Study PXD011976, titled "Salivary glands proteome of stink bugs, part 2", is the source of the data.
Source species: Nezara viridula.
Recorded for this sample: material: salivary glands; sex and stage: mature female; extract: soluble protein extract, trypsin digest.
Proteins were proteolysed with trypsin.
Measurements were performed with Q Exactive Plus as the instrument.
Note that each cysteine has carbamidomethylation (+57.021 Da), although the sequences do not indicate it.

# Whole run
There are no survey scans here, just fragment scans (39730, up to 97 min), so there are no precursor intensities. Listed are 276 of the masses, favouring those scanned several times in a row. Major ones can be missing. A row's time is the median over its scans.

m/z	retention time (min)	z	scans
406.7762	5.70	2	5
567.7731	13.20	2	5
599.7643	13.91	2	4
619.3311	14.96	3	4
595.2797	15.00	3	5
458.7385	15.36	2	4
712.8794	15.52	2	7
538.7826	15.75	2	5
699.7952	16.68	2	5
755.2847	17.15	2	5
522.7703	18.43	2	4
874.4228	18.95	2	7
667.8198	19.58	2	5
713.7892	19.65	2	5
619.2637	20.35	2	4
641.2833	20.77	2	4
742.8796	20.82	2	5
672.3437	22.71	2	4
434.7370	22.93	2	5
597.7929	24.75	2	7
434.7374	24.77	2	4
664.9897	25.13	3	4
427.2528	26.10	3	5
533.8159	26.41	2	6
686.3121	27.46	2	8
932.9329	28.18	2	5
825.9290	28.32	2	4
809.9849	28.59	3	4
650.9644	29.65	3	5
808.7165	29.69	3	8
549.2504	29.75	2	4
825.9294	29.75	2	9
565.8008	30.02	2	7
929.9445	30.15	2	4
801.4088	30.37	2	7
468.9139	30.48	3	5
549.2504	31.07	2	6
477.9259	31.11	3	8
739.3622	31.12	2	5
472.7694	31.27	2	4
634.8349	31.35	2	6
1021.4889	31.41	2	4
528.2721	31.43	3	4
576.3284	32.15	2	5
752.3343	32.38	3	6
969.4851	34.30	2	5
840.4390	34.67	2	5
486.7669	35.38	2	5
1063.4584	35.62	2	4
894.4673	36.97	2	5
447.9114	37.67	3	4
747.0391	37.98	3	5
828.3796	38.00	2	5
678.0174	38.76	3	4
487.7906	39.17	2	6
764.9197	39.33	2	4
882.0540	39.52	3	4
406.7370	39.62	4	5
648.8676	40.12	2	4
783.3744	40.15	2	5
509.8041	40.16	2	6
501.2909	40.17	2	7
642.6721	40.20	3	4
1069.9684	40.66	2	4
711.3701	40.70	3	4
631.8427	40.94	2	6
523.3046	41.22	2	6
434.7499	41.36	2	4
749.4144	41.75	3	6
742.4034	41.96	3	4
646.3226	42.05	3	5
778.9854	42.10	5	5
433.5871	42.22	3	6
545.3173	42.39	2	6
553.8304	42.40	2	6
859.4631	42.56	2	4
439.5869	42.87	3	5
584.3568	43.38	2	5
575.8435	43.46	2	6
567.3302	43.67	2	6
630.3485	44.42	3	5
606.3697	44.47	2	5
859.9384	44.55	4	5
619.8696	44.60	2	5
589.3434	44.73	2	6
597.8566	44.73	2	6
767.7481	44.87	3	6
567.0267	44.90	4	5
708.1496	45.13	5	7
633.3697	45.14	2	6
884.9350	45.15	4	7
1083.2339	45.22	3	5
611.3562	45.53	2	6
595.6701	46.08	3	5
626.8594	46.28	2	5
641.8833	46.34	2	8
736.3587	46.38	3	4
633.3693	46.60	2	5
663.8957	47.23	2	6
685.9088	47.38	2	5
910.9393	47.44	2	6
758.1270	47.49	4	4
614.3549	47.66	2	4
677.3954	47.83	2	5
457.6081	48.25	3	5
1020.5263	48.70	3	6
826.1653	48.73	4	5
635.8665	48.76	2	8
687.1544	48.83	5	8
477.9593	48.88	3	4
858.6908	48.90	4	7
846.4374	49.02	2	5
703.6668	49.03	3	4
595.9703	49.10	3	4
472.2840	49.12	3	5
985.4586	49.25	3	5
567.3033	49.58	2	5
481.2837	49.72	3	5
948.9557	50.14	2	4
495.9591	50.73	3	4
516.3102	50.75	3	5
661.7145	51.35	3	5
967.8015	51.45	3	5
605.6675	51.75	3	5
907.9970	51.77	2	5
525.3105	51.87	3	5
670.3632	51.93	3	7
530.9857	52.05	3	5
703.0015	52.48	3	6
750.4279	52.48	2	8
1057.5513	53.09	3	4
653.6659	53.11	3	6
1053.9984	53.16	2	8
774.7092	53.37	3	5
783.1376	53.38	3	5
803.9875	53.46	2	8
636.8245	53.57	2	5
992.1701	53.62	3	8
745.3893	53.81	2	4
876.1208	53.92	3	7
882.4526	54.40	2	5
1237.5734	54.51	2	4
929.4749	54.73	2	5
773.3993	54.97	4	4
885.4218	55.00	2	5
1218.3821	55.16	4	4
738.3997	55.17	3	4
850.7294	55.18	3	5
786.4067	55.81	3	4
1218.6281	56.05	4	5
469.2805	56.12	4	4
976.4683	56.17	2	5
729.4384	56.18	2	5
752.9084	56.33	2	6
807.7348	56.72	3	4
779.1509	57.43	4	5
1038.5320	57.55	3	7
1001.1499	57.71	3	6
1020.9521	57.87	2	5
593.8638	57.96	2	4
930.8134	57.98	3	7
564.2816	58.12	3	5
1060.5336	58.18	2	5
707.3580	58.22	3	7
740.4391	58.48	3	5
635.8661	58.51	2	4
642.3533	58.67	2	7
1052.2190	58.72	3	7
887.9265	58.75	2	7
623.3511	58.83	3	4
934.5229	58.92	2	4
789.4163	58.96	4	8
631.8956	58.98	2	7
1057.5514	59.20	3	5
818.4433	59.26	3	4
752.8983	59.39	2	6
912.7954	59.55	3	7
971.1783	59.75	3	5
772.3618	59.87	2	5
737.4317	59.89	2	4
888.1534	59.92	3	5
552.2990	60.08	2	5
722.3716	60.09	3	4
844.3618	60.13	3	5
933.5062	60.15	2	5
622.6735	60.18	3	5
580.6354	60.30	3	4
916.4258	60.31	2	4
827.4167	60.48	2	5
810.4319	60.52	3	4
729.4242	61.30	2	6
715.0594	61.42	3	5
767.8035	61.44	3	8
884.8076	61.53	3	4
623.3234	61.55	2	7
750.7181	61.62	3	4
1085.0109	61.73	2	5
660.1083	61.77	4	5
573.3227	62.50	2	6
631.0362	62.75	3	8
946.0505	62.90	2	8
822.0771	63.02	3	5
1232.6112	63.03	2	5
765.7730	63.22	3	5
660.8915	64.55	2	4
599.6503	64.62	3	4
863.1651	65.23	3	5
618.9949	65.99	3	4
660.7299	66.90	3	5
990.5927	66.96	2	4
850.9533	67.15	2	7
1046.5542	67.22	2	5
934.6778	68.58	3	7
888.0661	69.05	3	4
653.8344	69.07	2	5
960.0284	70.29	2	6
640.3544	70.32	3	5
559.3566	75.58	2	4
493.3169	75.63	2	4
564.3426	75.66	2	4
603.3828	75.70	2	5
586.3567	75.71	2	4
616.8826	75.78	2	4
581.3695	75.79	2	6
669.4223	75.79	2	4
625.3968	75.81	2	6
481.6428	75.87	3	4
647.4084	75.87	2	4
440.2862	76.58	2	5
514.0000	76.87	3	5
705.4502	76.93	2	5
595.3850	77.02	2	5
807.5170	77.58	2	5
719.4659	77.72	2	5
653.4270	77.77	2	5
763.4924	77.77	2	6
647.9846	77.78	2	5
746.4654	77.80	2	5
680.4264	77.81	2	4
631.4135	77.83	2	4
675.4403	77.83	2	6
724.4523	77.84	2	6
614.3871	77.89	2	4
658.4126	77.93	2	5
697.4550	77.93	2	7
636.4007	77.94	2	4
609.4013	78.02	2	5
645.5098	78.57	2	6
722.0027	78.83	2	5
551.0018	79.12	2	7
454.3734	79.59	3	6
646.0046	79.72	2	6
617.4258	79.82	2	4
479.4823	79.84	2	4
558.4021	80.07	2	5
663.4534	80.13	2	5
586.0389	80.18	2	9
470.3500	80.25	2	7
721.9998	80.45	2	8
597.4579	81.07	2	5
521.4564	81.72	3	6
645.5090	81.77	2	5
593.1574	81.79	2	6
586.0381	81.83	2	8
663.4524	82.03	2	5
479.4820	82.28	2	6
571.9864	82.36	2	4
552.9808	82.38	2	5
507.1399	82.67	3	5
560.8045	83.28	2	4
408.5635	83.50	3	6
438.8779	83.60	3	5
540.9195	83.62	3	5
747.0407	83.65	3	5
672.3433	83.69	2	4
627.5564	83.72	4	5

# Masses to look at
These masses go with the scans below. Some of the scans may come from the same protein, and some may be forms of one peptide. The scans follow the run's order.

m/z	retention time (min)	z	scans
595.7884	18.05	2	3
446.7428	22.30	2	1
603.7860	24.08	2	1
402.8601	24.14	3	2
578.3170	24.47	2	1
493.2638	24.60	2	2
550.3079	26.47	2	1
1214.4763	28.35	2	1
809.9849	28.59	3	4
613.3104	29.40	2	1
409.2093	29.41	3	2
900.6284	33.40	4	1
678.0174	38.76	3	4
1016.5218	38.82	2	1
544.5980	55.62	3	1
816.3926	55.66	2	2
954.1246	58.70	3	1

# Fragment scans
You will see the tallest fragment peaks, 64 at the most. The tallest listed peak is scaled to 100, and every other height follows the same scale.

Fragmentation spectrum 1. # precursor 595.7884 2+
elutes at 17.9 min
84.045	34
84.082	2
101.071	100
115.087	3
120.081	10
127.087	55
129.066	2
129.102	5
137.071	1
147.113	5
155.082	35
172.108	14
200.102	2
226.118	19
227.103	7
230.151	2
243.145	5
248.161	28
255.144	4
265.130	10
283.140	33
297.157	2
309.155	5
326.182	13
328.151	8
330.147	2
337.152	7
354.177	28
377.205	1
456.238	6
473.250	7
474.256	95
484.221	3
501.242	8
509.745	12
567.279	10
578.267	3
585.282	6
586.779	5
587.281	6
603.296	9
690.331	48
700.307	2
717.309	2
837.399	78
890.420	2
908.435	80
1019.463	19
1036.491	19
Peptide call: GPQAFSEPETK (0.99)
Protein: Peptidase M14 domain-containing protein (NEZAVI_LOCUS11112, A0A9P0MRF5)
Assigned peaks: {"immonium Q": 101.071, "y4": 474.256, "y8": 908.435, "y7": 837.399, "a2": 127.087, "y6": 690.331, "b2": 155.082, "immonium E-H2O": 84.045, "b3": 283.140, "y2": 248.161, "b4": 354.177, "y9": 1036.491, "internal PQ": 226.118, "y9-NH3": 1019.463, "internal QA-CO": 172.108, "a4": 326.182, "y9-H2O^2+": 509.745, "y10^2+": 567.279, "immonium F": 120.081, "b3-H2O": 265.130, "y5": 603.296, "internal PET": 328.151, "b5": 501.242, "a5": 473.250, "internal EP": 227.103, "b4-NH3": 337.152, "y5-H2O": 585.282, "parent-NH3^2+": 587.281, "y1": 147.113, "y1-H2O": 129.102, "parent-H2O^2+": 586.779, "a3": 255.144, "b5-NH3": 484.221, "y2-H2O": 230.151, "y8-H2O": 890.420, "internal PQA": 297.157, "immonium K-NH3": 84.082, "internal QA": 200.102, "y3": 377.205, "b2-H2O": 137.071}

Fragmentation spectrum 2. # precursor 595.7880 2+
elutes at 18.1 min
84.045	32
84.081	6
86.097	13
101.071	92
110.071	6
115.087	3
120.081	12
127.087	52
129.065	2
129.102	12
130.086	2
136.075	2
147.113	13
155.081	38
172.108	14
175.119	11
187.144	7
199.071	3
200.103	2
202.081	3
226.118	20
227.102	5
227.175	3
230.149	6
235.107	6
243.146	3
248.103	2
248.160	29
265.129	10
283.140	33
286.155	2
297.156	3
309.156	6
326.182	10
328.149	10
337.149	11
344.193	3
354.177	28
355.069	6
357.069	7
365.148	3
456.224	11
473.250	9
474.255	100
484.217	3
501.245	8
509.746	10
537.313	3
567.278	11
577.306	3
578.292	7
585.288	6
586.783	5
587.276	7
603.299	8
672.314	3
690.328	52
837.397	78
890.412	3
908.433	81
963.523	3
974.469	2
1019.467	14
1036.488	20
Same precursor as scan 1 and at about the same time. The peaks in common include that scan's y2, y4, y5, y6, y7, y8, y9 and y10^2+.
Peptide call: GPQAFSEPETK (0.99)
Protein: Peptidase M14 domain-containing protein (NEZAVI_LOCUS11112, A0A9P0MRF5)
Assigned peaks: {"y4": 474.255, "immonium Q": 101.071, "y8": 908.433, "y7": 837.397, "y6": 690.328, "a2": 127.087, "b2": 155.081, "b3": 283.140, "immonium E-H2O": 84.045, "y2": 248.160, "b4": 354.177, "y9": 1036.488, "internal PQ": 226.118, "y9-NH3": 1019.467, "internal QA-CO": 172.108, "y1": 147.113, "immonium F": 120.081, "y1-H2O": 129.102, "y10^2+": 567.278, "b4-NH3": 337.149, "a4": 326.182, "internal PET": 328.149, "b3-H2O": 265.129, "y9-H2O^2+": 509.746, "a5": 473.250, "b5": 501.245, "y5": 603.299, "parent-NH3^2+": 587.276, "y5-H2O": 585.288, "y2-H2O": 230.149, "internal FS": 235.107, "immonium K-NH3": 84.081, "internal EP": 227.102, "parent-H2O^2+": 586.783, "internal PQA": 297.156, "b5-NH3": 484.217, "y6-H2O": 672.314, "y1-NH3": 130.086, "internal QA": 200.103}

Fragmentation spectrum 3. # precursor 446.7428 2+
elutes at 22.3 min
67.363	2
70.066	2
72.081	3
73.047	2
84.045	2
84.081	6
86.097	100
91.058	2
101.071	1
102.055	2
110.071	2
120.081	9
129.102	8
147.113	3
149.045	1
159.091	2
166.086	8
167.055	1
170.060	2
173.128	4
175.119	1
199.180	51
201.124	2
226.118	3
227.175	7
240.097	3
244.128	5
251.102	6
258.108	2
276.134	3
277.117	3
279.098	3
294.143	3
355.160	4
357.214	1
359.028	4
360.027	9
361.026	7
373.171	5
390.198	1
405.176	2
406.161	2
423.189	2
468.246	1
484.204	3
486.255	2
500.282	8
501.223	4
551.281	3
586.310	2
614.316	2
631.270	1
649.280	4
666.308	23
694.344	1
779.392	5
Peptide call: LIDKEQF (0.99)
Protein: Peptidase M14 domain-containing protein (NEZAVI_LOCUS11112, A0A9P0MRF5)
Assigned peaks: {"immonium L/I": 86.097, "a2": 199.180, "y5": 666.308, "immonium F": 120.081, "y1": 166.086, "b2": 227.175, "immonium K-NH3": 84.081, "y6": 779.392, "internal DK": 244.128, "internal DKE": 373.171, "internal DKE-H2O": 355.160, "y5-NH3": 649.280, "y2": 294.143, "y2-NH3": 277.117, "y2-H2O": 276.134, "internal EQ-H2O": 240.097, "y4": 551.281, "internal EQ": 258.108, "internal IDKE": 486.255, "y3-H2O": 405.176, "y3-NH3": 406.161, "immonium E-H2O": 84.045, "immonium E": 102.055, "y3": 423.189, "y6^2+": 390.198, "internal IDK": 357.214, "immonium Q": 101.071}

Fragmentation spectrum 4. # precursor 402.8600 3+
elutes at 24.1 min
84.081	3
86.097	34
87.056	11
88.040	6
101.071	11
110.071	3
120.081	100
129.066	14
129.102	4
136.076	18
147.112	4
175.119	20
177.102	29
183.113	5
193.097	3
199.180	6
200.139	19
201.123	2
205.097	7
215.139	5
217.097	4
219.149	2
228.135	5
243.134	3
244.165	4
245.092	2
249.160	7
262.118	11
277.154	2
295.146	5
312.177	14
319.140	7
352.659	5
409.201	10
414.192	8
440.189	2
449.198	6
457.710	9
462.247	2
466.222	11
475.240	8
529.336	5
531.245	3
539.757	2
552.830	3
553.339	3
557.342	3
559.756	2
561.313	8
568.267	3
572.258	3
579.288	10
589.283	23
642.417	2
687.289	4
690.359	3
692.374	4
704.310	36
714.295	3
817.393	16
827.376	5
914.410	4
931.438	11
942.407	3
Peptide call: AGFNLDNYHR (0.99)
Protein: Peptidase M14 domain-containing protein (NEZAVI_LOCUS11112, A0A9P0MRF5)
Assigned peaks: {"immonium F": 120.081, "y5": 704.310, "immonium L/I": 86.097, "internal GF-CO": 177.102, "y4": 589.283, "y1": 175.119, "internal NL-CO": 200.139, "immonium Y": 136.076, "y6": 817.393, "b2": 129.066, "y2": 312.177, "a2": 101.071, "y7^2+": 466.222, "immonium N": 87.056, "internal FN": 262.118, "y7": 931.438, "y6^2+": 409.201, "y7-NH3^2+": 457.710, "y3": 475.240, "internal GFN": 319.140, "internal GF": 205.097, "immonium D": 88.040, "y5^2+": 352.659, "internal NL": 228.135, "y4^2+": 295.146, "y5-NH3": 687.289, "y7-NH3": 914.410, "y8-NH3^2+": 531.245, "y4-NH3": 572.258, "immonium H": 110.071, "y9^2+": 568.267, "y8^2+": 539.757, "y9-NH3^2+": 559.756}

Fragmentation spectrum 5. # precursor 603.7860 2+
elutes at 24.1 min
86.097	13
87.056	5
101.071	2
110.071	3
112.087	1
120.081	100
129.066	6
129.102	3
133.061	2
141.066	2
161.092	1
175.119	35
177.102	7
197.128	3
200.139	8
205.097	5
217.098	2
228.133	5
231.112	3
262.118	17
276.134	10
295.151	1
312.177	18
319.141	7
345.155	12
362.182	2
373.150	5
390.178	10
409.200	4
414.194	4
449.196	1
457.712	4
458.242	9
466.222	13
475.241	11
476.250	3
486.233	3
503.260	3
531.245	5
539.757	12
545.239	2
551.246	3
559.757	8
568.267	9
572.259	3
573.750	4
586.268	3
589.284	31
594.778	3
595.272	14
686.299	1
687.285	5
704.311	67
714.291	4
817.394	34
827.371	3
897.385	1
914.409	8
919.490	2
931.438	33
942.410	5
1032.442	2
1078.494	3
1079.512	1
The same neutral mass as scan 4, in a different charge state and at about the same time. Recurring here: scan 4's y4, y5, y6, y6^2+, y7, y7^2+, y8^2+ and y9^2+.
Peptide call: AGFNLDNYHR (0.99)
Protein: Peptidase M14 domain-containing protein (NEZAVI_LOCUS11112, A0A9P0MRF5)
Assigned peaks: {"immonium F": 120.081, "y5": 704.311, "y1": 175.119, "y6": 817.394, "y7": 931.438, "y4": 589.284, "y2": 312.177, "internal FN": 262.118, "parent-NH3^2+": 595.272, "y7^2+": 466.222, "immonium L/I": 86.097, "y8^2+": 539.757, "y3": 475.241, "b4": 390.178, "b3": 276.134, "y9^2+": 568.267, "internal NL-CO": 200.139, "y9-NH3^2+": 559.757, "y7-NH3": 914.409, "internal GFN": 319.141, "internal GF-CO": 177.102, "b2": 129.066, "y8-NH3^2+": 531.245, "b4-NH3": 373.150, "y5-NH3": 687.285, "internal NL": 228.133, "immonium N": 87.056, "internal GF": 205.097, "y7-NH3^2+": 457.712, "y6^2+": 409.200, "b5": 503.260, "b5-NH3": 486.233, "parent-H2O^2+": 594.778, "y4-NH3": 572.259, "immonium H": 110.071, "a2": 101.071, "a4": 362.182, "immonium R-NH3": 112.087, "y2-NH3": 295.151, "y5-H2O": 686.299}

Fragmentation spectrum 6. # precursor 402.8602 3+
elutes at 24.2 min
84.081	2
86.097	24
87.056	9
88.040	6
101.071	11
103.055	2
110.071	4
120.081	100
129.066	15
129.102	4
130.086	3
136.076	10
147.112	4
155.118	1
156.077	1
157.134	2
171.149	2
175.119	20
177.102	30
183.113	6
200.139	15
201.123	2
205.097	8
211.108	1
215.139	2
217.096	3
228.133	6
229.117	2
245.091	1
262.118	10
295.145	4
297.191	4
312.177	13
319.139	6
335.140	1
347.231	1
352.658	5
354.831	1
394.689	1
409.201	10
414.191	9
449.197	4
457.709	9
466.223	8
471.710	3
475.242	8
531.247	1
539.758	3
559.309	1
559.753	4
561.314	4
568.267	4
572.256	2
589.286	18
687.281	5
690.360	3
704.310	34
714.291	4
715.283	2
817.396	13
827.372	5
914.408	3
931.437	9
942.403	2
The same precursor as scan 4 and at about the same time. Recurring here: scan 4's y5, y5^2+, y6, y6^2+, y7, y7^2+, y8^2+ and y9^2+.
Peptide call: AGFNLDNYHR (0.99)
Protein: Peptidase M14 domain-containing protein (NEZAVI_LOCUS11112, A0A9P0MRF5)
Assigned peaks: {"immonium F": 120.081, "y5": 704.310, "internal GF-CO": 177.102, "immonium L/I": 86.097, "y1": 175.119, "y4": 589.286, "internal NL-CO": 200.139, "b2": 129.066, "y6": 817.396, "y2": 312.177, "a2": 101.071, "y6^2+": 409.201, "internal FN": 262.118, "immonium Y": 136.076, "y7-NH3^2+": 457.709, "immonium N": 87.056, "y7": 931.437, "y7^2+": 466.223, "internal GF": 205.097, "y3": 475.242, "internal NL": 228.133, "internal GFN": 319.139, "immonium D": 88.040, "y5^2+": 352.658, "y5-NH3": 687.281, "y9^2+": 568.267, "y4^2+": 295.145, "y9-NH3^2+": 559.753, "immonium H": 110.071, "y7-NH3": 914.408, "y8^2+": 539.758, "internal LD-CO": 201.123, "y4-NH3": 572.256, "internal LD": 229.117, "y8-NH3^2+": 531.247}

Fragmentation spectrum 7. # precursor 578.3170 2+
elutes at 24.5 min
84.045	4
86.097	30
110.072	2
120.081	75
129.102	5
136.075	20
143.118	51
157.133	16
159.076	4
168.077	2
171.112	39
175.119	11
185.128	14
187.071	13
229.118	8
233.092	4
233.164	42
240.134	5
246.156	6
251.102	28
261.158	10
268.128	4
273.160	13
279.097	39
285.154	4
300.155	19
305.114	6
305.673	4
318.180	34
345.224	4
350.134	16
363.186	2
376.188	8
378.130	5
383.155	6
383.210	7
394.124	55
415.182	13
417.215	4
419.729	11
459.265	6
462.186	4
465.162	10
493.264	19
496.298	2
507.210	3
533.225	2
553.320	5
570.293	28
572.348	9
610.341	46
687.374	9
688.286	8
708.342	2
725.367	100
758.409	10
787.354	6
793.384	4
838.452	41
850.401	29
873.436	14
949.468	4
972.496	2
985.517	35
Peptide call: AVFIDGGIHAR (0.99)
Protein: Peptidase M14 domain-containing protein (NEZAVI_LOCUS11112, A0A9P0MRF5)
Assigned peaks: {"y7": 725.367, "immonium F": 120.081, "a2": 143.118, "y6": 610.341, "internal FI-CO": 233.164, "y8": 838.452, "b2": 171.112, "y9": 985.517, "b3": 318.180, "immonium L/I": 86.097, "y9^2+": 493.264, "y1": 175.119, "y8^2+": 419.729, "internal FI": 261.158, "internal ID": 229.118, "internal FID": 376.188, "y3": 383.210, "y2": 246.156, "y5": 553.320, "y6^2+": 305.673, "y7-NH3": 708.342, "y4": 496.298, "immonium H": 110.072, "y7^2+": 363.186}

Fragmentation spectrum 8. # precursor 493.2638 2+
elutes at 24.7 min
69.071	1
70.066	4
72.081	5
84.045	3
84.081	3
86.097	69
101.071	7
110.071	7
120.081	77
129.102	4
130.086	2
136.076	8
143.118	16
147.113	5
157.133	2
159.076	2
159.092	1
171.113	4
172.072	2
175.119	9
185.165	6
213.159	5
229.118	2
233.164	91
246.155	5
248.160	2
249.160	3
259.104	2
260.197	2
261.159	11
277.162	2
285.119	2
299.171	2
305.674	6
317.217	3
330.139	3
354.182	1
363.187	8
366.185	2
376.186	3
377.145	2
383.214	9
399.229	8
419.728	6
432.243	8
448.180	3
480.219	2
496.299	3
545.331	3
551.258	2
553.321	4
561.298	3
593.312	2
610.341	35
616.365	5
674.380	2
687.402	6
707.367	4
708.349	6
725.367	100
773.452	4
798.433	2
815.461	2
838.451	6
Against scan 7, this peptide measures about 170.11 Da lighter. Recurring here: scan 7's y4, y5, y6, y6^2+, y7, y7^2+, y8 and y8^2+.
Peptide call: FIDGGIHAR (0.99)
Protein: Peptidase M14 domain-containing protein (NEZAVI_LOCUS11112, A0A9P0MRF5)
Assigned peaks: {"y7": 725.367, "a2": 233.164, "immonium F": 120.081, "immonium L/I": 86.097, "y6": 610.341, "internal GI-CO": 143.118, "b2": 261.159, "y3": 383.214, "y1": 175.119, "y7^2+": 363.187, "immonium H": 110.071, "y8": 838.451, "y8^2+": 419.728, "y6^2+": 305.674, "y2": 246.155, "internal GI": 171.113, "y5": 553.321, "y4": 496.299, "b3": 376.186, "y6-NH3": 593.312, "y3-NH3": 366.185, "y5^2+": 277.162, "internal ID": 229.118, "y7-H2O^2+": 354.182}

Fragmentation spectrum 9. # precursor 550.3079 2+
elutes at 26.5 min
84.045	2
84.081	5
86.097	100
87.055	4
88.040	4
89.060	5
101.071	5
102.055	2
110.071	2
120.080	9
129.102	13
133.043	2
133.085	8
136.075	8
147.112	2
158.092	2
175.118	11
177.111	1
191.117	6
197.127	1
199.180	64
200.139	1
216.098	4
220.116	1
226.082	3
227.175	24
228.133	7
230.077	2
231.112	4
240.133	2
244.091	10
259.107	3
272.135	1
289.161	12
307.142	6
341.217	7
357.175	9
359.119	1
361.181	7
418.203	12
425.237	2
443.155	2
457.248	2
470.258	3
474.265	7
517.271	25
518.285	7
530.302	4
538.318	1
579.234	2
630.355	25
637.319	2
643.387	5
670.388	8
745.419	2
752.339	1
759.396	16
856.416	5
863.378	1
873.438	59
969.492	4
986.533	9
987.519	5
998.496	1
Peptide call: ILNELVENR (0.99)
Protein: Peptidase M14 domain-containing protein (NEZAVI_LOCUS11112, A0A9P0MRF5)
Assigned peaks: {"immonium L/I": 86.097, "a2": 199.180, "y7": 873.438, "y5": 630.355, "y4": 517.271, "b2": 227.175, "y6": 759.396, "y3": 418.203, "y2": 289.161, "y1": 175.118, "internal NE": 244.091, "internal LNE": 357.175, "internal LN": 228.133, "b3": 341.217, "y7-NH3": 856.416, "y8-NH3": 969.492, "internal NE-CO": 216.098, "immonium N": 87.055, "b4": 470.258, "internal NE-H2O": 226.082, "immonium E-H2O": 84.045, "immonium E": 102.055, "y1-NH3": 158.092, "y2-NH3": 272.135, "internal LN-CO": 200.139}

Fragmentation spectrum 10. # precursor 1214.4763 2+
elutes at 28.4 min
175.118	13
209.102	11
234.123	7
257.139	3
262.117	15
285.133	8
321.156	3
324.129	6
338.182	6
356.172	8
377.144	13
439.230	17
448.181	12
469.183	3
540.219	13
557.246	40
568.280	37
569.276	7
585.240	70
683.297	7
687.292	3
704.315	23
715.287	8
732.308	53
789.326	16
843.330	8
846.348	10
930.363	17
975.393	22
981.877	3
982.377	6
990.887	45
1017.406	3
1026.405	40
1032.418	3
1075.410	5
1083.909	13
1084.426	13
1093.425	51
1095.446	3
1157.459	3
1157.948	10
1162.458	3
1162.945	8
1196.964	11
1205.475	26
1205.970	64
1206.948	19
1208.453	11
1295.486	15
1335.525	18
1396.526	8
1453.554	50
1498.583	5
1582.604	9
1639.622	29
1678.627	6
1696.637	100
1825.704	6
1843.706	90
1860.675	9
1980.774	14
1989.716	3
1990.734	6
Peptide call: NFDAHFGGEGTSDYSCDETYR (0.99)
Protein: Peptidase M14 domain-containing protein (NEZAVI_LOCUS11112, A0A9P0MRF5)
Assigned peaks: {"y15": 1696.637, "y16": 1843.706, "b5": 585.240, "parent-NH3^2+": 1205.970, "b6": 732.308, "y8": 1093.425, "y12": 1453.554, "y17^2+": 990.887, "a5": 557.246, "y18^2+": 1026.405, "y14": 1639.622, "parent-H2O^2+": 1205.475, "a6": 704.315, "b9": 975.393, "b13": 1335.525, "y7": 930.363, "y3": 439.230, "b7": 789.326, "y10": 1295.486, "b2": 262.117, "y17": 1980.774, "y19^2+": 1083.909, "y1": 175.118, "b3": 377.144, "b4": 448.181, "internal AH": 209.102, "y9": 1208.453, "b8": 846.348, "y13": 1582.604, "b17": 1860.675, "y6": 843.330, "internal HF": 285.133, "b6-NH3": 715.287, "y11": 1396.526, "internal AHF": 356.172, "y5": 683.297, "a2": 234.123, "b18 M+1": 1990.734, "y15-H2O": 1678.627, "y17-NH3^2+": 982.377, "y2": 338.182, "y16-H2O": 1825.704, "internal DAH": 324.129, "y8-H2O": 1075.410, "b14": 1498.583, "y20^2+": 1157.459, "b10": 1032.418, "y2-NH3": 321.156, "b18": 1989.716, "y17-H2O^2+": 981.877, "internal HF-CO": 257.139, "y18-H2O^2+": 1017.406}

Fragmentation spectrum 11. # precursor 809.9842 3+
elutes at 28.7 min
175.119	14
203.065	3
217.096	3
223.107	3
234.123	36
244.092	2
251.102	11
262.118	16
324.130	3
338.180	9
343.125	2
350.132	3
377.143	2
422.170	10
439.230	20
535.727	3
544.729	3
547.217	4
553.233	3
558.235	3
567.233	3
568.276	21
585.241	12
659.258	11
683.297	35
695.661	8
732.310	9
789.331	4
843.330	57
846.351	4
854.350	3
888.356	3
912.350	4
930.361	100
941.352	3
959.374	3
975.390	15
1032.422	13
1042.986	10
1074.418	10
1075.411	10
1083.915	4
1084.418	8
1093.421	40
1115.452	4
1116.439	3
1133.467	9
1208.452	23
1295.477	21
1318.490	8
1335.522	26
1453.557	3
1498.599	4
Same neutral mass as scan 10, at another charge and at about the same time. The peaks in common include scan 10's y5, y6, y7, y8, y9, y10, y12 and y19^2+.
Peptide call: NFDAHFGGEGTSDYSCDETYR (0.99)
Protein: Peptidase M14 domain-containing protein (NEZAVI_LOCUS11112, A0A9P0MRF5)
Assigned peaks: {"y7": 930.361, "y6": 843.330, "y8": 1093.421, "a2": 234.123, "y5": 683.297, "b13": 1335.522, "y9": 1208.452, "y4": 568.276, "y10": 1295.477, "y3": 439.230, "b2": 262.118, "b9": 975.390, "y1": 175.119, "b10": 1032.422, "b5": 585.241, "b13-H2O^2+": 659.258, "internal YS": 251.102, "y8-H2O": 1075.411, "y6^2+": 422.170, "b6": 732.310, "b11": 1133.467, "y2": 338.180, "y19^2+ M+1": 1084.418, "b13-NH3": 1318.490, "b11-H2O": 1115.452, "b7": 789.331, "b14": 1498.599, "b8": 846.351, "y8^2+": 547.217, "y19^2+": 1083.915, "y7-H2O": 912.350, "b11-NH3": 1116.439, "internal DAH": 324.130, "internal SD": 203.065, "y12": 1453.557, "b11-H2O^2+": 558.235, "internal YS-CO": 223.107, "b11^2+": 567.233, "b3": 377.143, "internal GGE": 244.092}

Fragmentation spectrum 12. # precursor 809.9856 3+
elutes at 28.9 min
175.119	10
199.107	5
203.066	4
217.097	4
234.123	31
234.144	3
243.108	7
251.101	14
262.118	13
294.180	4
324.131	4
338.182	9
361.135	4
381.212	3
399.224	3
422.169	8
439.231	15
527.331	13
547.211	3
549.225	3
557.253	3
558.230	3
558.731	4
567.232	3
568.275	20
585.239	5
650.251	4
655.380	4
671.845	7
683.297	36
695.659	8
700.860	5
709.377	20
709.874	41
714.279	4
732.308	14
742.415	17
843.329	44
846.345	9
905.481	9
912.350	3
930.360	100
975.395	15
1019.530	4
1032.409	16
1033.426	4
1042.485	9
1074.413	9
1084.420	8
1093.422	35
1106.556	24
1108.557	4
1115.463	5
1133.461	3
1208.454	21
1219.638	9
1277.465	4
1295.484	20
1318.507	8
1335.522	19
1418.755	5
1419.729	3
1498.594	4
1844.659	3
The same neutral mass as scan 10, in a different charge state. Recurring here: scan 10's y2, y3, y5, y6, y7, y8, y9 and y10.
Peptide call: NFDAHFGGEGTSDYSCDETYR (0.99)
Protein: Peptidase M14 domain-containing protein (NEZAVI_LOCUS11112, A0A9P0MRF5)
Assigned peaks: {"y7": 930.360, "y6": 843.329, "y5": 683.297, "y8": 1093.422, "a2": 234.123, "y9": 1208.454, "y10": 1295.484, "y4": 568.275, "b13": 1335.522, "b10": 1032.409, "y3": 439.231, "b9": 975.395, "internal YS": 251.101, "b6": 732.308, "b2": 262.118, "y1": 175.119, "b8": 846.345, "y2": 338.182, "y6^2+": 422.169, "b13-NH3": 1318.507, "b5": 585.239, "b11-H2O": 1115.463, "internal GTSD": 361.135, "b11-H2O^2+ M+1": 558.731, "b14": 1498.594, "y10-H2O": 1277.465, "internal SD": 203.066, "internal DAH": 324.131, "y7-H2O": 912.350, "y8^2+": 547.211, "b11-H2O^2+": 558.230, "b11": 1133.461, "b11^2+": 567.232}

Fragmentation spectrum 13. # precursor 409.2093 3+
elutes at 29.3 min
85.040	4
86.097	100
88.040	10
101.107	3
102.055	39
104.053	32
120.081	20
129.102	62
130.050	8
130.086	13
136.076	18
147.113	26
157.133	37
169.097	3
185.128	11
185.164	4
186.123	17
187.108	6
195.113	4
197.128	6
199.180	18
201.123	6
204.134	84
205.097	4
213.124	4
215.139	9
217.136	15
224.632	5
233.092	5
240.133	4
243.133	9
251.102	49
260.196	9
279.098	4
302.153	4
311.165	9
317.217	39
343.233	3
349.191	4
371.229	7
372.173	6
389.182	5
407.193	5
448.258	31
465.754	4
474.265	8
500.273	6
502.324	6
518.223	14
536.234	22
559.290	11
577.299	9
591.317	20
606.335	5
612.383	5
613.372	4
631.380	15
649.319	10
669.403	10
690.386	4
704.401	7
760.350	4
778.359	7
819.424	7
Peptide call: DYKELEMIGK (0.99)
Protein: Peptidase M14 domain-containing protein (NEZAVI_LOCUS11112, A0A9P0MRF5)
Assigned peaks: {"immonium L/I": 86.097, "y2": 204.134, "y1-H2O": 129.102, "a2": 251.102, "y3": 317.217, "immonium E": 102.055, "immonium M": 104.053, "y4": 448.258, "y1": 147.113, "b4": 536.234, "immonium Y": 136.076, "y2-H2O": 186.123, "b4-H2O": 518.223, "y1-NH3": 130.086, "y5-H2O": 559.290, "b5": 649.319, "a1": 88.040, "internal EL": 243.133, "y5": 577.299, "internal EL-CO": 215.139, "y8^2+": 474.265, "y7": 819.424, "internal KEL": 371.229, "b6": 778.359, "internal KELE": 500.273, "y2-NH3": 187.108, "b3": 407.193, "y4^2+": 224.632, "b3-H2O": 389.182, "y8-NH3^2+": 465.754, "y6": 690.386, "b2": 279.098, "internal MIG": 302.153, "b6-H2O": 760.350, "immonium K": 101.107}

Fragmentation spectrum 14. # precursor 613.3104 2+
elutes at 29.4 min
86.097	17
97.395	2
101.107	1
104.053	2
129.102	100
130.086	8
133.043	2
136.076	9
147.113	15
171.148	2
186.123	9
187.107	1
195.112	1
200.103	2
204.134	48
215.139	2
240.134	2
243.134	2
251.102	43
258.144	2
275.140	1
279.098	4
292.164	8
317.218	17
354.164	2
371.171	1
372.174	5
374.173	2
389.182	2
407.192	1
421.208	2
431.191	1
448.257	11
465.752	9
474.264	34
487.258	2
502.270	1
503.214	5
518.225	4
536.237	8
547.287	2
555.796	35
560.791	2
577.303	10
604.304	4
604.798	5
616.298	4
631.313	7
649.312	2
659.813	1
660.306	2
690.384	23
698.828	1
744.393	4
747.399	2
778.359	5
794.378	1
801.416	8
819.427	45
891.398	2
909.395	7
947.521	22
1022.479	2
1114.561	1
The same neutral mass as scan 13, at another charge and at about the same time. Recurring here: scan 13's y1, y2, y3, y4, y5, y6, y7 and y8^2+.
Peptide call: DYKELEMIGK (0.99)
Protein: Peptidase M14 domain-containing protein (NEZAVI_LOCUS11112, A0A9P0MRF5)
Assigned peaks: {"y1-H2O": 129.102, "y2": 204.134, "y7": 819.427, "a2": 251.102, "y9^2+": 555.796, "y8^2+": 474.264, "y6": 690.384, "y8": 947.521, "y3": 317.218, "immonium L/I": 86.097, "y1": 147.113, "y4": 448.257, "y5": 577.303, "y2-H2O": 186.123, "y8-NH3^2+": 465.752, "immonium Y": 136.076, "y1-NH3": 130.086, "y7-H2O": 801.416, "b4": 536.237, "internal YK": 292.164, "b7": 909.395, "b5-H2O": 631.313, "internal ELEM": 503.214, "parent-NH3^2+": 604.798, "internal ELE": 372.174, "b6": 778.359, "b4-H2O": 518.225, "parent-H2O^2+": 604.304, "b2": 279.098, "b5": 649.312, "internal LEM": 374.173, "b8": 1022.479, "internal EL-CO": 215.139, "b3-H2O": 389.182, "internal YKE": 421.208, "internal EL": 243.134, "internal KE": 258.144, "immonium M": 104.053, "b7-H2O": 891.398, "internal ELE-H2O": 354.164, "internal LEMI": 487.258, "internal KE-H2O": 240.134, "y9-NH3^2+": 547.287, "b3": 407.192, "immonium K": 101.107, "y2-NH3": 187.107}

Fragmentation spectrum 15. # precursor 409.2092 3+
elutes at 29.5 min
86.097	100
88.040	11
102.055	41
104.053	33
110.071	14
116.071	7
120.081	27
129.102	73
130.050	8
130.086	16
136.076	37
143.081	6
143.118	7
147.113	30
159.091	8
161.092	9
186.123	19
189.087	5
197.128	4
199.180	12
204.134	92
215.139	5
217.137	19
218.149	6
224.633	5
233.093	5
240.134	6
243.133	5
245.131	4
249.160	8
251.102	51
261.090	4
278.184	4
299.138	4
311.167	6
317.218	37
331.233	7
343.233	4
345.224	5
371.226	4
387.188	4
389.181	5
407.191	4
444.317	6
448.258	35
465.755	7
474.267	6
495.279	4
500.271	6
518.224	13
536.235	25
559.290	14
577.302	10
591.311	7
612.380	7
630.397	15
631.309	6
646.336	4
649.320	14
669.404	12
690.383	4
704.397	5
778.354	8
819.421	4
Same precursor as scan 13 and at about the same time. Recurring here: scan 13's y2, y3, y4, y4^2+, y5, y6, y7 and y8^2+.
Peptide call: DYKELEMIGK (0.99)
Protein: Peptidase M14 domain-containing protein (NEZAVI_LOCUS11112, A0A9P0MRF5)
Assigned peaks: {"immonium L/I": 86.097, "y2": 204.134, "y1-H2O": 129.102, "a2": 251.102, "immonium E": 102.055, "y3": 317.218, "immonium Y": 136.076, "y4": 448.258, "immonium M": 104.053, "y1": 147.113, "b4": 536.235, "internal MI-CO": 217.137, "y2-H2O": 186.123, "y1-NH3": 130.086, "b5": 649.320, "y5-H2O": 559.290, "b4-H2O": 518.224, "a1": 88.040, "y5": 577.302, "b6": 778.354, "y8-NH3^2+": 465.755, "y8^2+": 474.267, "b5-H2O": 631.309, "internal KELE": 500.271, "y4^2+": 224.633, "internal EL": 243.133, "internal EL-CO": 215.139, "b3-H2O": 389.181, "internal MI": 245.131, "internal KEL": 371.226, "y6": 690.383, "y7": 819.421, "b2-H2O": 261.090, "b3": 407.191}

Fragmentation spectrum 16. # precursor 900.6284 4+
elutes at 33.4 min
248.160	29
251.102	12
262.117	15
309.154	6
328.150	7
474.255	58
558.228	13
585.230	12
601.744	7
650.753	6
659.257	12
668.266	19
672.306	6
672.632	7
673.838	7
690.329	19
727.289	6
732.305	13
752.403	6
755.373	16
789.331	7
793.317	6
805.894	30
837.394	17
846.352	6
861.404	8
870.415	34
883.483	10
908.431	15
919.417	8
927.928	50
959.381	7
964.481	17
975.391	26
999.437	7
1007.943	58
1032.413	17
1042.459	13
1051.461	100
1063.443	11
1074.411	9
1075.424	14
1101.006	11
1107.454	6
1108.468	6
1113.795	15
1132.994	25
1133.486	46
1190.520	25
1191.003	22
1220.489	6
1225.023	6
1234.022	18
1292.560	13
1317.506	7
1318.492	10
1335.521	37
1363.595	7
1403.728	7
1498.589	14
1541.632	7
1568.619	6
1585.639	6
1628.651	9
Against scan 10, this peptide measures about 1171.55 Da heavier. Recurring here: that scan's b2, b6, b7, b8, b9, b10, b13 and b14.
Peptide call: NFDAHFGGEGTSDYSCDETYRGPQAFSEPETK (0.99)
Protein: Peptidase M14 domain-containing protein (NEZAVI_LOCUS11112, A0A9P0MRF5)
Assigned peaks: {"y18^2+": 1051.461, "y17^2+": 1007.943, "y4": 474.255, "y16^2+": 927.928, "y19^2+ M+1": 1133.486, "b13": 1335.521, "y15^2+": 870.415, "y14^2+": 805.894, "y2": 248.160, "b9": 975.391, "y19^2+": 1132.994, "y20^2+": 1190.520, "y6": 690.329, "b13^2+": 668.266, "y21^2+": 1234.022, "b10": 1032.413, "y7": 837.394, "y13^2+": 755.373, "y8": 908.431, "b2": 262.117, "b14": 1498.589, "b6": 732.305, "y18-H2O^2+": 1042.459, "b11-H2O^2+": 558.228, "b13-H2O^2+": 659.257, "internal YS": 251.102, "b13-NH3": 1318.492, "y15-H2O^2+": 861.404, "y16-NH3^2+": 919.417, "b12-H2O^2+": 601.744, "b7": 789.331, "b13-H2O": 1317.506, "internal PET": 328.150, "y12^2+": 673.838, "y17-NH3^2+": 999.437, "b12": 1220.489, "b8": 846.352, "y21-H2O^2+": 1225.023, "b15^2+": 793.317, "y17^3+": 672.306, "b15": 1585.639}

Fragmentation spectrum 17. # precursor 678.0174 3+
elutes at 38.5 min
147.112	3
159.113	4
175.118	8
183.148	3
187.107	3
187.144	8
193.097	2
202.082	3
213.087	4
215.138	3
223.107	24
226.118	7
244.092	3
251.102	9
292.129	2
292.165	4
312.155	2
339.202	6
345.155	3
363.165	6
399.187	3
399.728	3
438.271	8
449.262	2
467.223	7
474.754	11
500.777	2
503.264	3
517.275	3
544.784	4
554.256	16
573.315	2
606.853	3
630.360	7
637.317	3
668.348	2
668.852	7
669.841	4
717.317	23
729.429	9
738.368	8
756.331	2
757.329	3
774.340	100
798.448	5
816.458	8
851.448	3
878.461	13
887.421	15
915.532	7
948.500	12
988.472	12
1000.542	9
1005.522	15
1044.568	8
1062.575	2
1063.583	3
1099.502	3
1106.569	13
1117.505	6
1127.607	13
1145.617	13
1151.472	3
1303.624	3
Peptide call: KYPQLVSVETIGYSYER (0.99)
Protein: Peptidase M14 domain-containing protein (NEZAVI_LOCUS11112, A0A9P0MRF5)
Assigned peaks: {"y6": 774.340, "y5": 717.317, "y4": 554.256, "y7": 887.421, "b10": 1145.617, "b10-H2O": 1127.607, "y8": 988.472, "b6": 729.429, "y1": 175.118, "b9": 1044.568, "internal PQLV": 438.271, "internal TI-CO": 187.144, "b7": 816.458, "b8": 915.532, "y3": 467.223, "internal PQ": 226.118, "b5": 630.360, "y9": 1117.505, "internal PQL": 339.202, "b7-H2O": 798.448, "internal VS-CO": 159.113, "b2": 292.165, "internal VS": 187.107, "b7-H2O^2+": 399.728, "b4": 517.275, "y11": 1303.624, "y9-H2O": 1099.502, "internal TI": 215.138, "b10^2+": 573.315, "b8-H2O^2+": 449.262, "y6-H2O": 756.331}
Probably co-isolated: SYTGPLTDDFIK, 2+, precursor 678.84. Ions: y1 147.112, b2 251.102, y5 637.317, y6 738.368, y7 851.448, y8 948.500, y9 1005.522, y10 1106.569

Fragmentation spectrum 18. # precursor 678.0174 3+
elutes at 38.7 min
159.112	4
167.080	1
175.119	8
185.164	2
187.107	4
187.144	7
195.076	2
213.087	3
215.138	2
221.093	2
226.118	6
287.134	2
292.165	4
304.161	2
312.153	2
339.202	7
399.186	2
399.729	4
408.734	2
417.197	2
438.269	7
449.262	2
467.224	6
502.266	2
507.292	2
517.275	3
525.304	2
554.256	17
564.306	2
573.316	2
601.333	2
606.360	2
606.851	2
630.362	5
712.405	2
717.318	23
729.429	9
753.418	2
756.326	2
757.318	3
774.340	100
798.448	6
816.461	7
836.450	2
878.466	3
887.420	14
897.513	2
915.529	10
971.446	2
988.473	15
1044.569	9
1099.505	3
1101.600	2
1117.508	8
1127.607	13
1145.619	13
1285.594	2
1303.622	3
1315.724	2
Same precursor as scan 17 and at about the same time. The peaks in common include scan 17's y3, y4, y5, y6, y7, y8, y9 and y11.
Peptide call: KYPQLVSVETIGYSYER (0.99)
Protein: Peptidase M14 domain-containing protein (NEZAVI_LOCUS11112, A0A9P0MRF5)
Assigned peaks: {"y6": 774.340, "y5": 717.318, "y4": 554.256, "y8": 988.473, "y7": 887.420, "b10": 1145.619, "b10-H2O": 1127.607, "b8": 915.529, "b9": 1044.569, "b6": 729.429, "y9": 1117.508, "y1": 175.119, "internal PQLV": 438.269, "internal TI-CO": 187.144, "b7": 816.461, "internal PQL": 339.202, "internal PQ": 226.118, "b7-H2O": 798.448, "y3": 467.224, "b5": 630.362, "internal VS": 187.107, "b7-H2O^2+": 399.729, "b2": 292.165, "internal VS-CO": 159.112, "b4": 517.275, "y9-H2O": 1099.505, "y11": 1303.622, "y6-NH3": 757.318, "internal PQLVS": 525.304, "b6-NH3": 712.405, "y2": 304.161, "b10^2+": 573.316, "b8-H2O^2+": 449.262, "b12": 1315.724, "internal GY": 221.093, "y2-NH3": 287.134, "y11-H2O": 1285.594, "b10-H2O^2+": 564.306, "y6-H2O": 756.326, "b8-H2O": 897.513, "y8-NH3": 971.446, "internal TI": 215.138, "internal SVET": 417.197, "internal YPQL": 502.266, "b7^2+": 408.734}

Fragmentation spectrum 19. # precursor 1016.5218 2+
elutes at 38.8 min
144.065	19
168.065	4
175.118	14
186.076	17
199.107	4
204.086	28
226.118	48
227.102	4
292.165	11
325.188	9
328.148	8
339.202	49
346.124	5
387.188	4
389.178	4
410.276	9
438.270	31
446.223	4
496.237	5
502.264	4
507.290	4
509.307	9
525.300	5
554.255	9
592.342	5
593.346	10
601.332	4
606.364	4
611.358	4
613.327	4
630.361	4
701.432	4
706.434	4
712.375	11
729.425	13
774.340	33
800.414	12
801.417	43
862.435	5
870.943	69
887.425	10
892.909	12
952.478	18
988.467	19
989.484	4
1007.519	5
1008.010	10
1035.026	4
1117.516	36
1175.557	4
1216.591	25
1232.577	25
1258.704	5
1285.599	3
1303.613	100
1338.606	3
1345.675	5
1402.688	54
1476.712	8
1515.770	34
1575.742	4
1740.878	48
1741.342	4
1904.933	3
The same neutral mass as scan 17, at another charge and at about the same time. Recurring here: scan 17's b6, y1, y4, y6, y7, y8, y9 and y11.
Peptide call: KYPQLVSVETIGYSYER (0.99)
Protein: Peptidase M14 domain-containing protein (NEZAVI_LOCUS11112, A0A9P0MRF5)
Assigned peaks: {"y11": 1303.613, "y15^2+": 870.943, "y12": 1402.688, "internal PQL": 339.202, "y15": 1740.878, "internal PQ": 226.118, "y9": 1117.516, "y13": 1515.770, "y6": 774.340, "internal PQLV": 438.270, "y10": 1216.591, "y8": 988.467, "y16^2+": 952.478, "y1": 175.118, "b6": 729.425, "b2": 292.165, "y7": 887.425, "parent-NH3^2+": 1008.010, "y4": 554.255, "b11": 1258.704, "y15-NH3^2+": 862.435, "parent-H2O^2+": 1007.519, "internal PQLVS": 525.300, "a6": 701.432, "b5": 630.361, "b5-NH3": 613.327, "internal YPQL": 502.264, "y11-H2O": 1285.599}

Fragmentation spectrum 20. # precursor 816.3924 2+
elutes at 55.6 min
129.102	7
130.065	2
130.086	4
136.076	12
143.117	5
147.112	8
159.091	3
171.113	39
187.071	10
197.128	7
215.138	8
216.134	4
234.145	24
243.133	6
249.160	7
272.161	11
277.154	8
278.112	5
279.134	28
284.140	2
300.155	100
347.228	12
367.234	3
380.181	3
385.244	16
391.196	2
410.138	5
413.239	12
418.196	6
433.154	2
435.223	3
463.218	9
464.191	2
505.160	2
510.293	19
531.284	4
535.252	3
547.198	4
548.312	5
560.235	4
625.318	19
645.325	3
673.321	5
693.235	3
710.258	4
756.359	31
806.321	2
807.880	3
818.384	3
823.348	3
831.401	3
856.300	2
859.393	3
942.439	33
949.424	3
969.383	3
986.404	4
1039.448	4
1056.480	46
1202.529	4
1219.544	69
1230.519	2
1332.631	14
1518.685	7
Peptide call: LGEIYNWMDYLSK (0.99)
Protein: Peptidase M14 domain-containing protein (NEZAVI_LOCUS11112, A0A9P0MRF5)
Assigned peaks: {"b3": 300.155, "y9": 1219.544, "y8": 1056.480, "b2": 171.113, "y7": 942.439, "y6": 756.359, "y2": 234.145, "y5": 625.318, "y4": 510.293, "a4": 385.244, "y10": 1332.631, "b4": 413.239, "immonium Y": 136.076, "y3": 347.228, "a3": 272.161, "internal GE": 187.071, "internal GEIY": 463.218, "internal EI-CO": 215.138, "y1": 147.112, "internal IY": 277.154, "y12": 1518.685, "internal IY-CO": 249.160, "y1-H2O": 129.102, "internal EI": 243.133, "internal YN": 278.112, "b6-NH3": 673.321, "a2": 143.117, "internal MDY": 410.138, "y2-H2O": 216.134, "y1-NH3": 130.086, "y8-NH3": 1039.448, "internal NWMD": 547.198, "parent-NH3^2+": 807.880, "b7-NH3": 859.393, "immonium W": 159.091, "internal IYN": 391.196, "internal WMD": 433.154, "internal YNW": 464.191}

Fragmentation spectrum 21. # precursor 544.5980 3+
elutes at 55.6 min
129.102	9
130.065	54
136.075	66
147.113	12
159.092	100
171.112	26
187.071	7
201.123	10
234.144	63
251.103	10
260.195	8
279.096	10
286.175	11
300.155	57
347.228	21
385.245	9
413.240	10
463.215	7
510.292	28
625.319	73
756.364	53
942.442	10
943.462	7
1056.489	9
The same neutral mass as scan 20, at another charge and at about the same time. The peaks in common include scan 20's y1, y2, y3, y4, y5, y6, y7 and y8.
Peptide call: LGEIYNWMDYLSK (0.99)
Protein: Peptidase M14 domain-containing protein (NEZAVI_LOCUS11112, A0A9P0MRF5)
Assigned peaks: {"immonium W": 159.092, "y5": 625.319, "immonium Y": 136.075, "y2": 234.144, "b3": 300.155, "y6": 756.364, "y4": 510.292, "b2": 171.112, "y3": 347.228, "y1": 147.113, "internal DY-CO": 251.103, "internal DY": 279.096, "b4": 413.240, "internal LS": 201.123, "y7": 942.442, "a4": 385.245, "y1-H2O": 129.102, "y8": 1056.489, "y7-NH3^2+": 463.215, "internal GE": 187.071}

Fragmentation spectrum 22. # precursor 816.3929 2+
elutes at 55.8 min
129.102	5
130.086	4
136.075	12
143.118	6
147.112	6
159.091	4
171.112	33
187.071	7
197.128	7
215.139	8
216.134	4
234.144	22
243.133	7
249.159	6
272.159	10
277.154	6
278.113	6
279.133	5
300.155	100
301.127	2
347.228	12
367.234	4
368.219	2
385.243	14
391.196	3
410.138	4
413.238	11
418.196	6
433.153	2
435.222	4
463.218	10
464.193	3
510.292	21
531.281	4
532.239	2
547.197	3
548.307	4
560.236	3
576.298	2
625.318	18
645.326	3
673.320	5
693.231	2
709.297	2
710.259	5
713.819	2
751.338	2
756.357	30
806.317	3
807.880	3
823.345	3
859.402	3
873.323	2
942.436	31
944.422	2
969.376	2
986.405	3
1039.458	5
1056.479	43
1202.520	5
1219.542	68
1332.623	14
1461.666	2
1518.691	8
The same neutral mass as scan 21, at another charge and at about the same time. The peaks in common include that scan's y1, y2, y3, y4, y5, y6, y7 and y8.
Peptide call: LGEIYNWMDYLSK (0.99)
Protein: Peptidase M14 domain-containing protein (NEZAVI_LOCUS11112, A0A9P0MRF5)
Assigned peaks: {"b3": 300.155, "y9": 1219.542, "y8": 1056.479, "b2": 171.112, "y7": 942.436, "y6": 756.357, "y2": 234.144, "y4": 510.292, "y5": 625.318, "y10": 1332.623, "a4": 385.243, "y3": 347.228, "immonium Y": 136.075, "b4": 413.238, "internal GEIY": 463.218, "a3": 272.159, "y12": 1518.691, "internal EI-CO": 215.139, "internal GE": 187.071, "internal EI": 243.133, "internal IY": 277.154, "y1": 147.112, "internal IY-CO": 249.159, "a2": 143.118, "internal YN": 278.113, "y8-NH3": 1039.458, "b6-NH3": 673.320, "y1-H2O": 129.102, "y9-NH3": 1202.520, "a5": 548.307, "internal MDY": 410.138, "immonium W": 159.091, "y2-H2O": 216.134, "y1-NH3": 130.086, "internal NWMD": 547.197, "parent-NH3^2+": 807.880, "internal YNW": 464.193, "internal IYN": 391.196, "b7-NH3": 859.402, "internal WMD": 433.153, "internal NW": 301.127, "y11": 1461.666, "b5": 576.298, "y12-NH3^2+": 751.338}

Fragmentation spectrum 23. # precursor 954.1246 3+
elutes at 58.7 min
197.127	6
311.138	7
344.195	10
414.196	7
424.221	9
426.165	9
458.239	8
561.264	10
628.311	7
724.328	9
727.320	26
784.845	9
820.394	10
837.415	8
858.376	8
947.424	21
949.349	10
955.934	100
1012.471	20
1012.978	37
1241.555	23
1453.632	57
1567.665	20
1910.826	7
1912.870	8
Peptide call: ANLDFYILPVFNPDGYEYTHTTNR (0.90)
Protein: Peptidase M14 domain-containing protein (NEZAVI_LOCUS11112, A0A9P0MRF5)
Assigned peaks: {"y16^2+": 955.934, "y12": 1453.632, "y17^2+ M+1": 1012.978, "y12^2+": 727.320, "y10": 1241.555, "y16-NH3^2+": 947.424, "y13": 1567.665, "y17^2+": 1012.471, "b5": 561.264, "internal PVF": 344.195, "b7-NH3": 820.394, "b6": 724.328, "internal DFY": 426.165, "internal FYI": 424.221, "internal PVFN": 458.239, "b7": 837.415, "y5": 628.311, "b4": 414.196, "internal FY": 311.138, "internal PV": 197.127}

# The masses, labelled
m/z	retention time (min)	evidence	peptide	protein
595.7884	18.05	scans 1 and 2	GPQAFSEPETK	Peptidase M14 domain-containing protein (A0A9P0MRF5)
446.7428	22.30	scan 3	LIDKEQF	Peptidase M14 domain-containing protein (A0A9P0MRF5)
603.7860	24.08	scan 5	AGFNLDNYHR	Peptidase M14 domain-containing protein (A0A9P0MRF5)
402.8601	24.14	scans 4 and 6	AGFNLDNYHR	Peptidase M14 domain-containing protein (A0A9P0MRF5)
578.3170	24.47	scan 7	AVFIDGGIHAR	Peptidase M14 domain-containing protein (A0A9P0MRF5)
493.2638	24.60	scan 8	FIDGGIHAR	Peptidase M14 domain-containing protein (A0A9P0MRF5)
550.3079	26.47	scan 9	ILNELVENR	Peptidase M14 domain-containing protein (A0A9P0MRF5)
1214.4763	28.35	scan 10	NFDAHFGGEGTSDYSCDETYR	Peptidase M14 domain-containing protein (A0A9P0MRF5)
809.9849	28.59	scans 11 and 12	NFDAHFGGEGTSDYSCDETYR	Peptidase M14 domain-containing protein (A0A9P0MRF5)
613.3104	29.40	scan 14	DYKELEMIGK	Peptidase M14 domain-containing protein (A0A9P0MRF5)
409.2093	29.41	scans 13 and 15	DYKELEMIGK	Peptidase M14 domain-containing protein (A0A9P0MRF5)
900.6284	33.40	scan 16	NFDAHFGGEGTSDYSCDETYRGPQAFSEPETK	Peptidase M14 domain-containing protein (A0A9P0MRF5)
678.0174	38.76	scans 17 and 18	KYPQLVSVETIGYSYER	Peptidase M14 domain-containing protein (A0A9P0MRF5)
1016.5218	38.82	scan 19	KYPQLVSVETIGYSYER	Peptidase M14 domain-containing protein (A0A9P0MRF5)
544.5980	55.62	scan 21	LGEIYNWMDYLSK	Peptidase M14 domain-containing protein (A0A9P0MRF5)
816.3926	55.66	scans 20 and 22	LGEIYNWMDYLSK	Peptidase M14 domain-containing protein (A0A9P0MRF5)
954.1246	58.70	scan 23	ANLDFYILPVFNPDGYEYTHTTNR	Peptidase M14 domain-containing protein (A0A9P0MRF5)

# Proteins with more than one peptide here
- Scans 1, 2, 3, 4, 5, 6, 7, 8, 9, 10, 11, 12, 13, 14, 15, 16, 17, 18, 19, 20, 21, 22 and 23: 12 peptides of Peptidase M14 domain-containing protein (NEZAVI_LOCUS11112, A0A9P0MRF5). These scans cover residues 90-96, 105-144, 161-171, 182-190, 198-221, 242-273 and 313-322 of its 408 residues.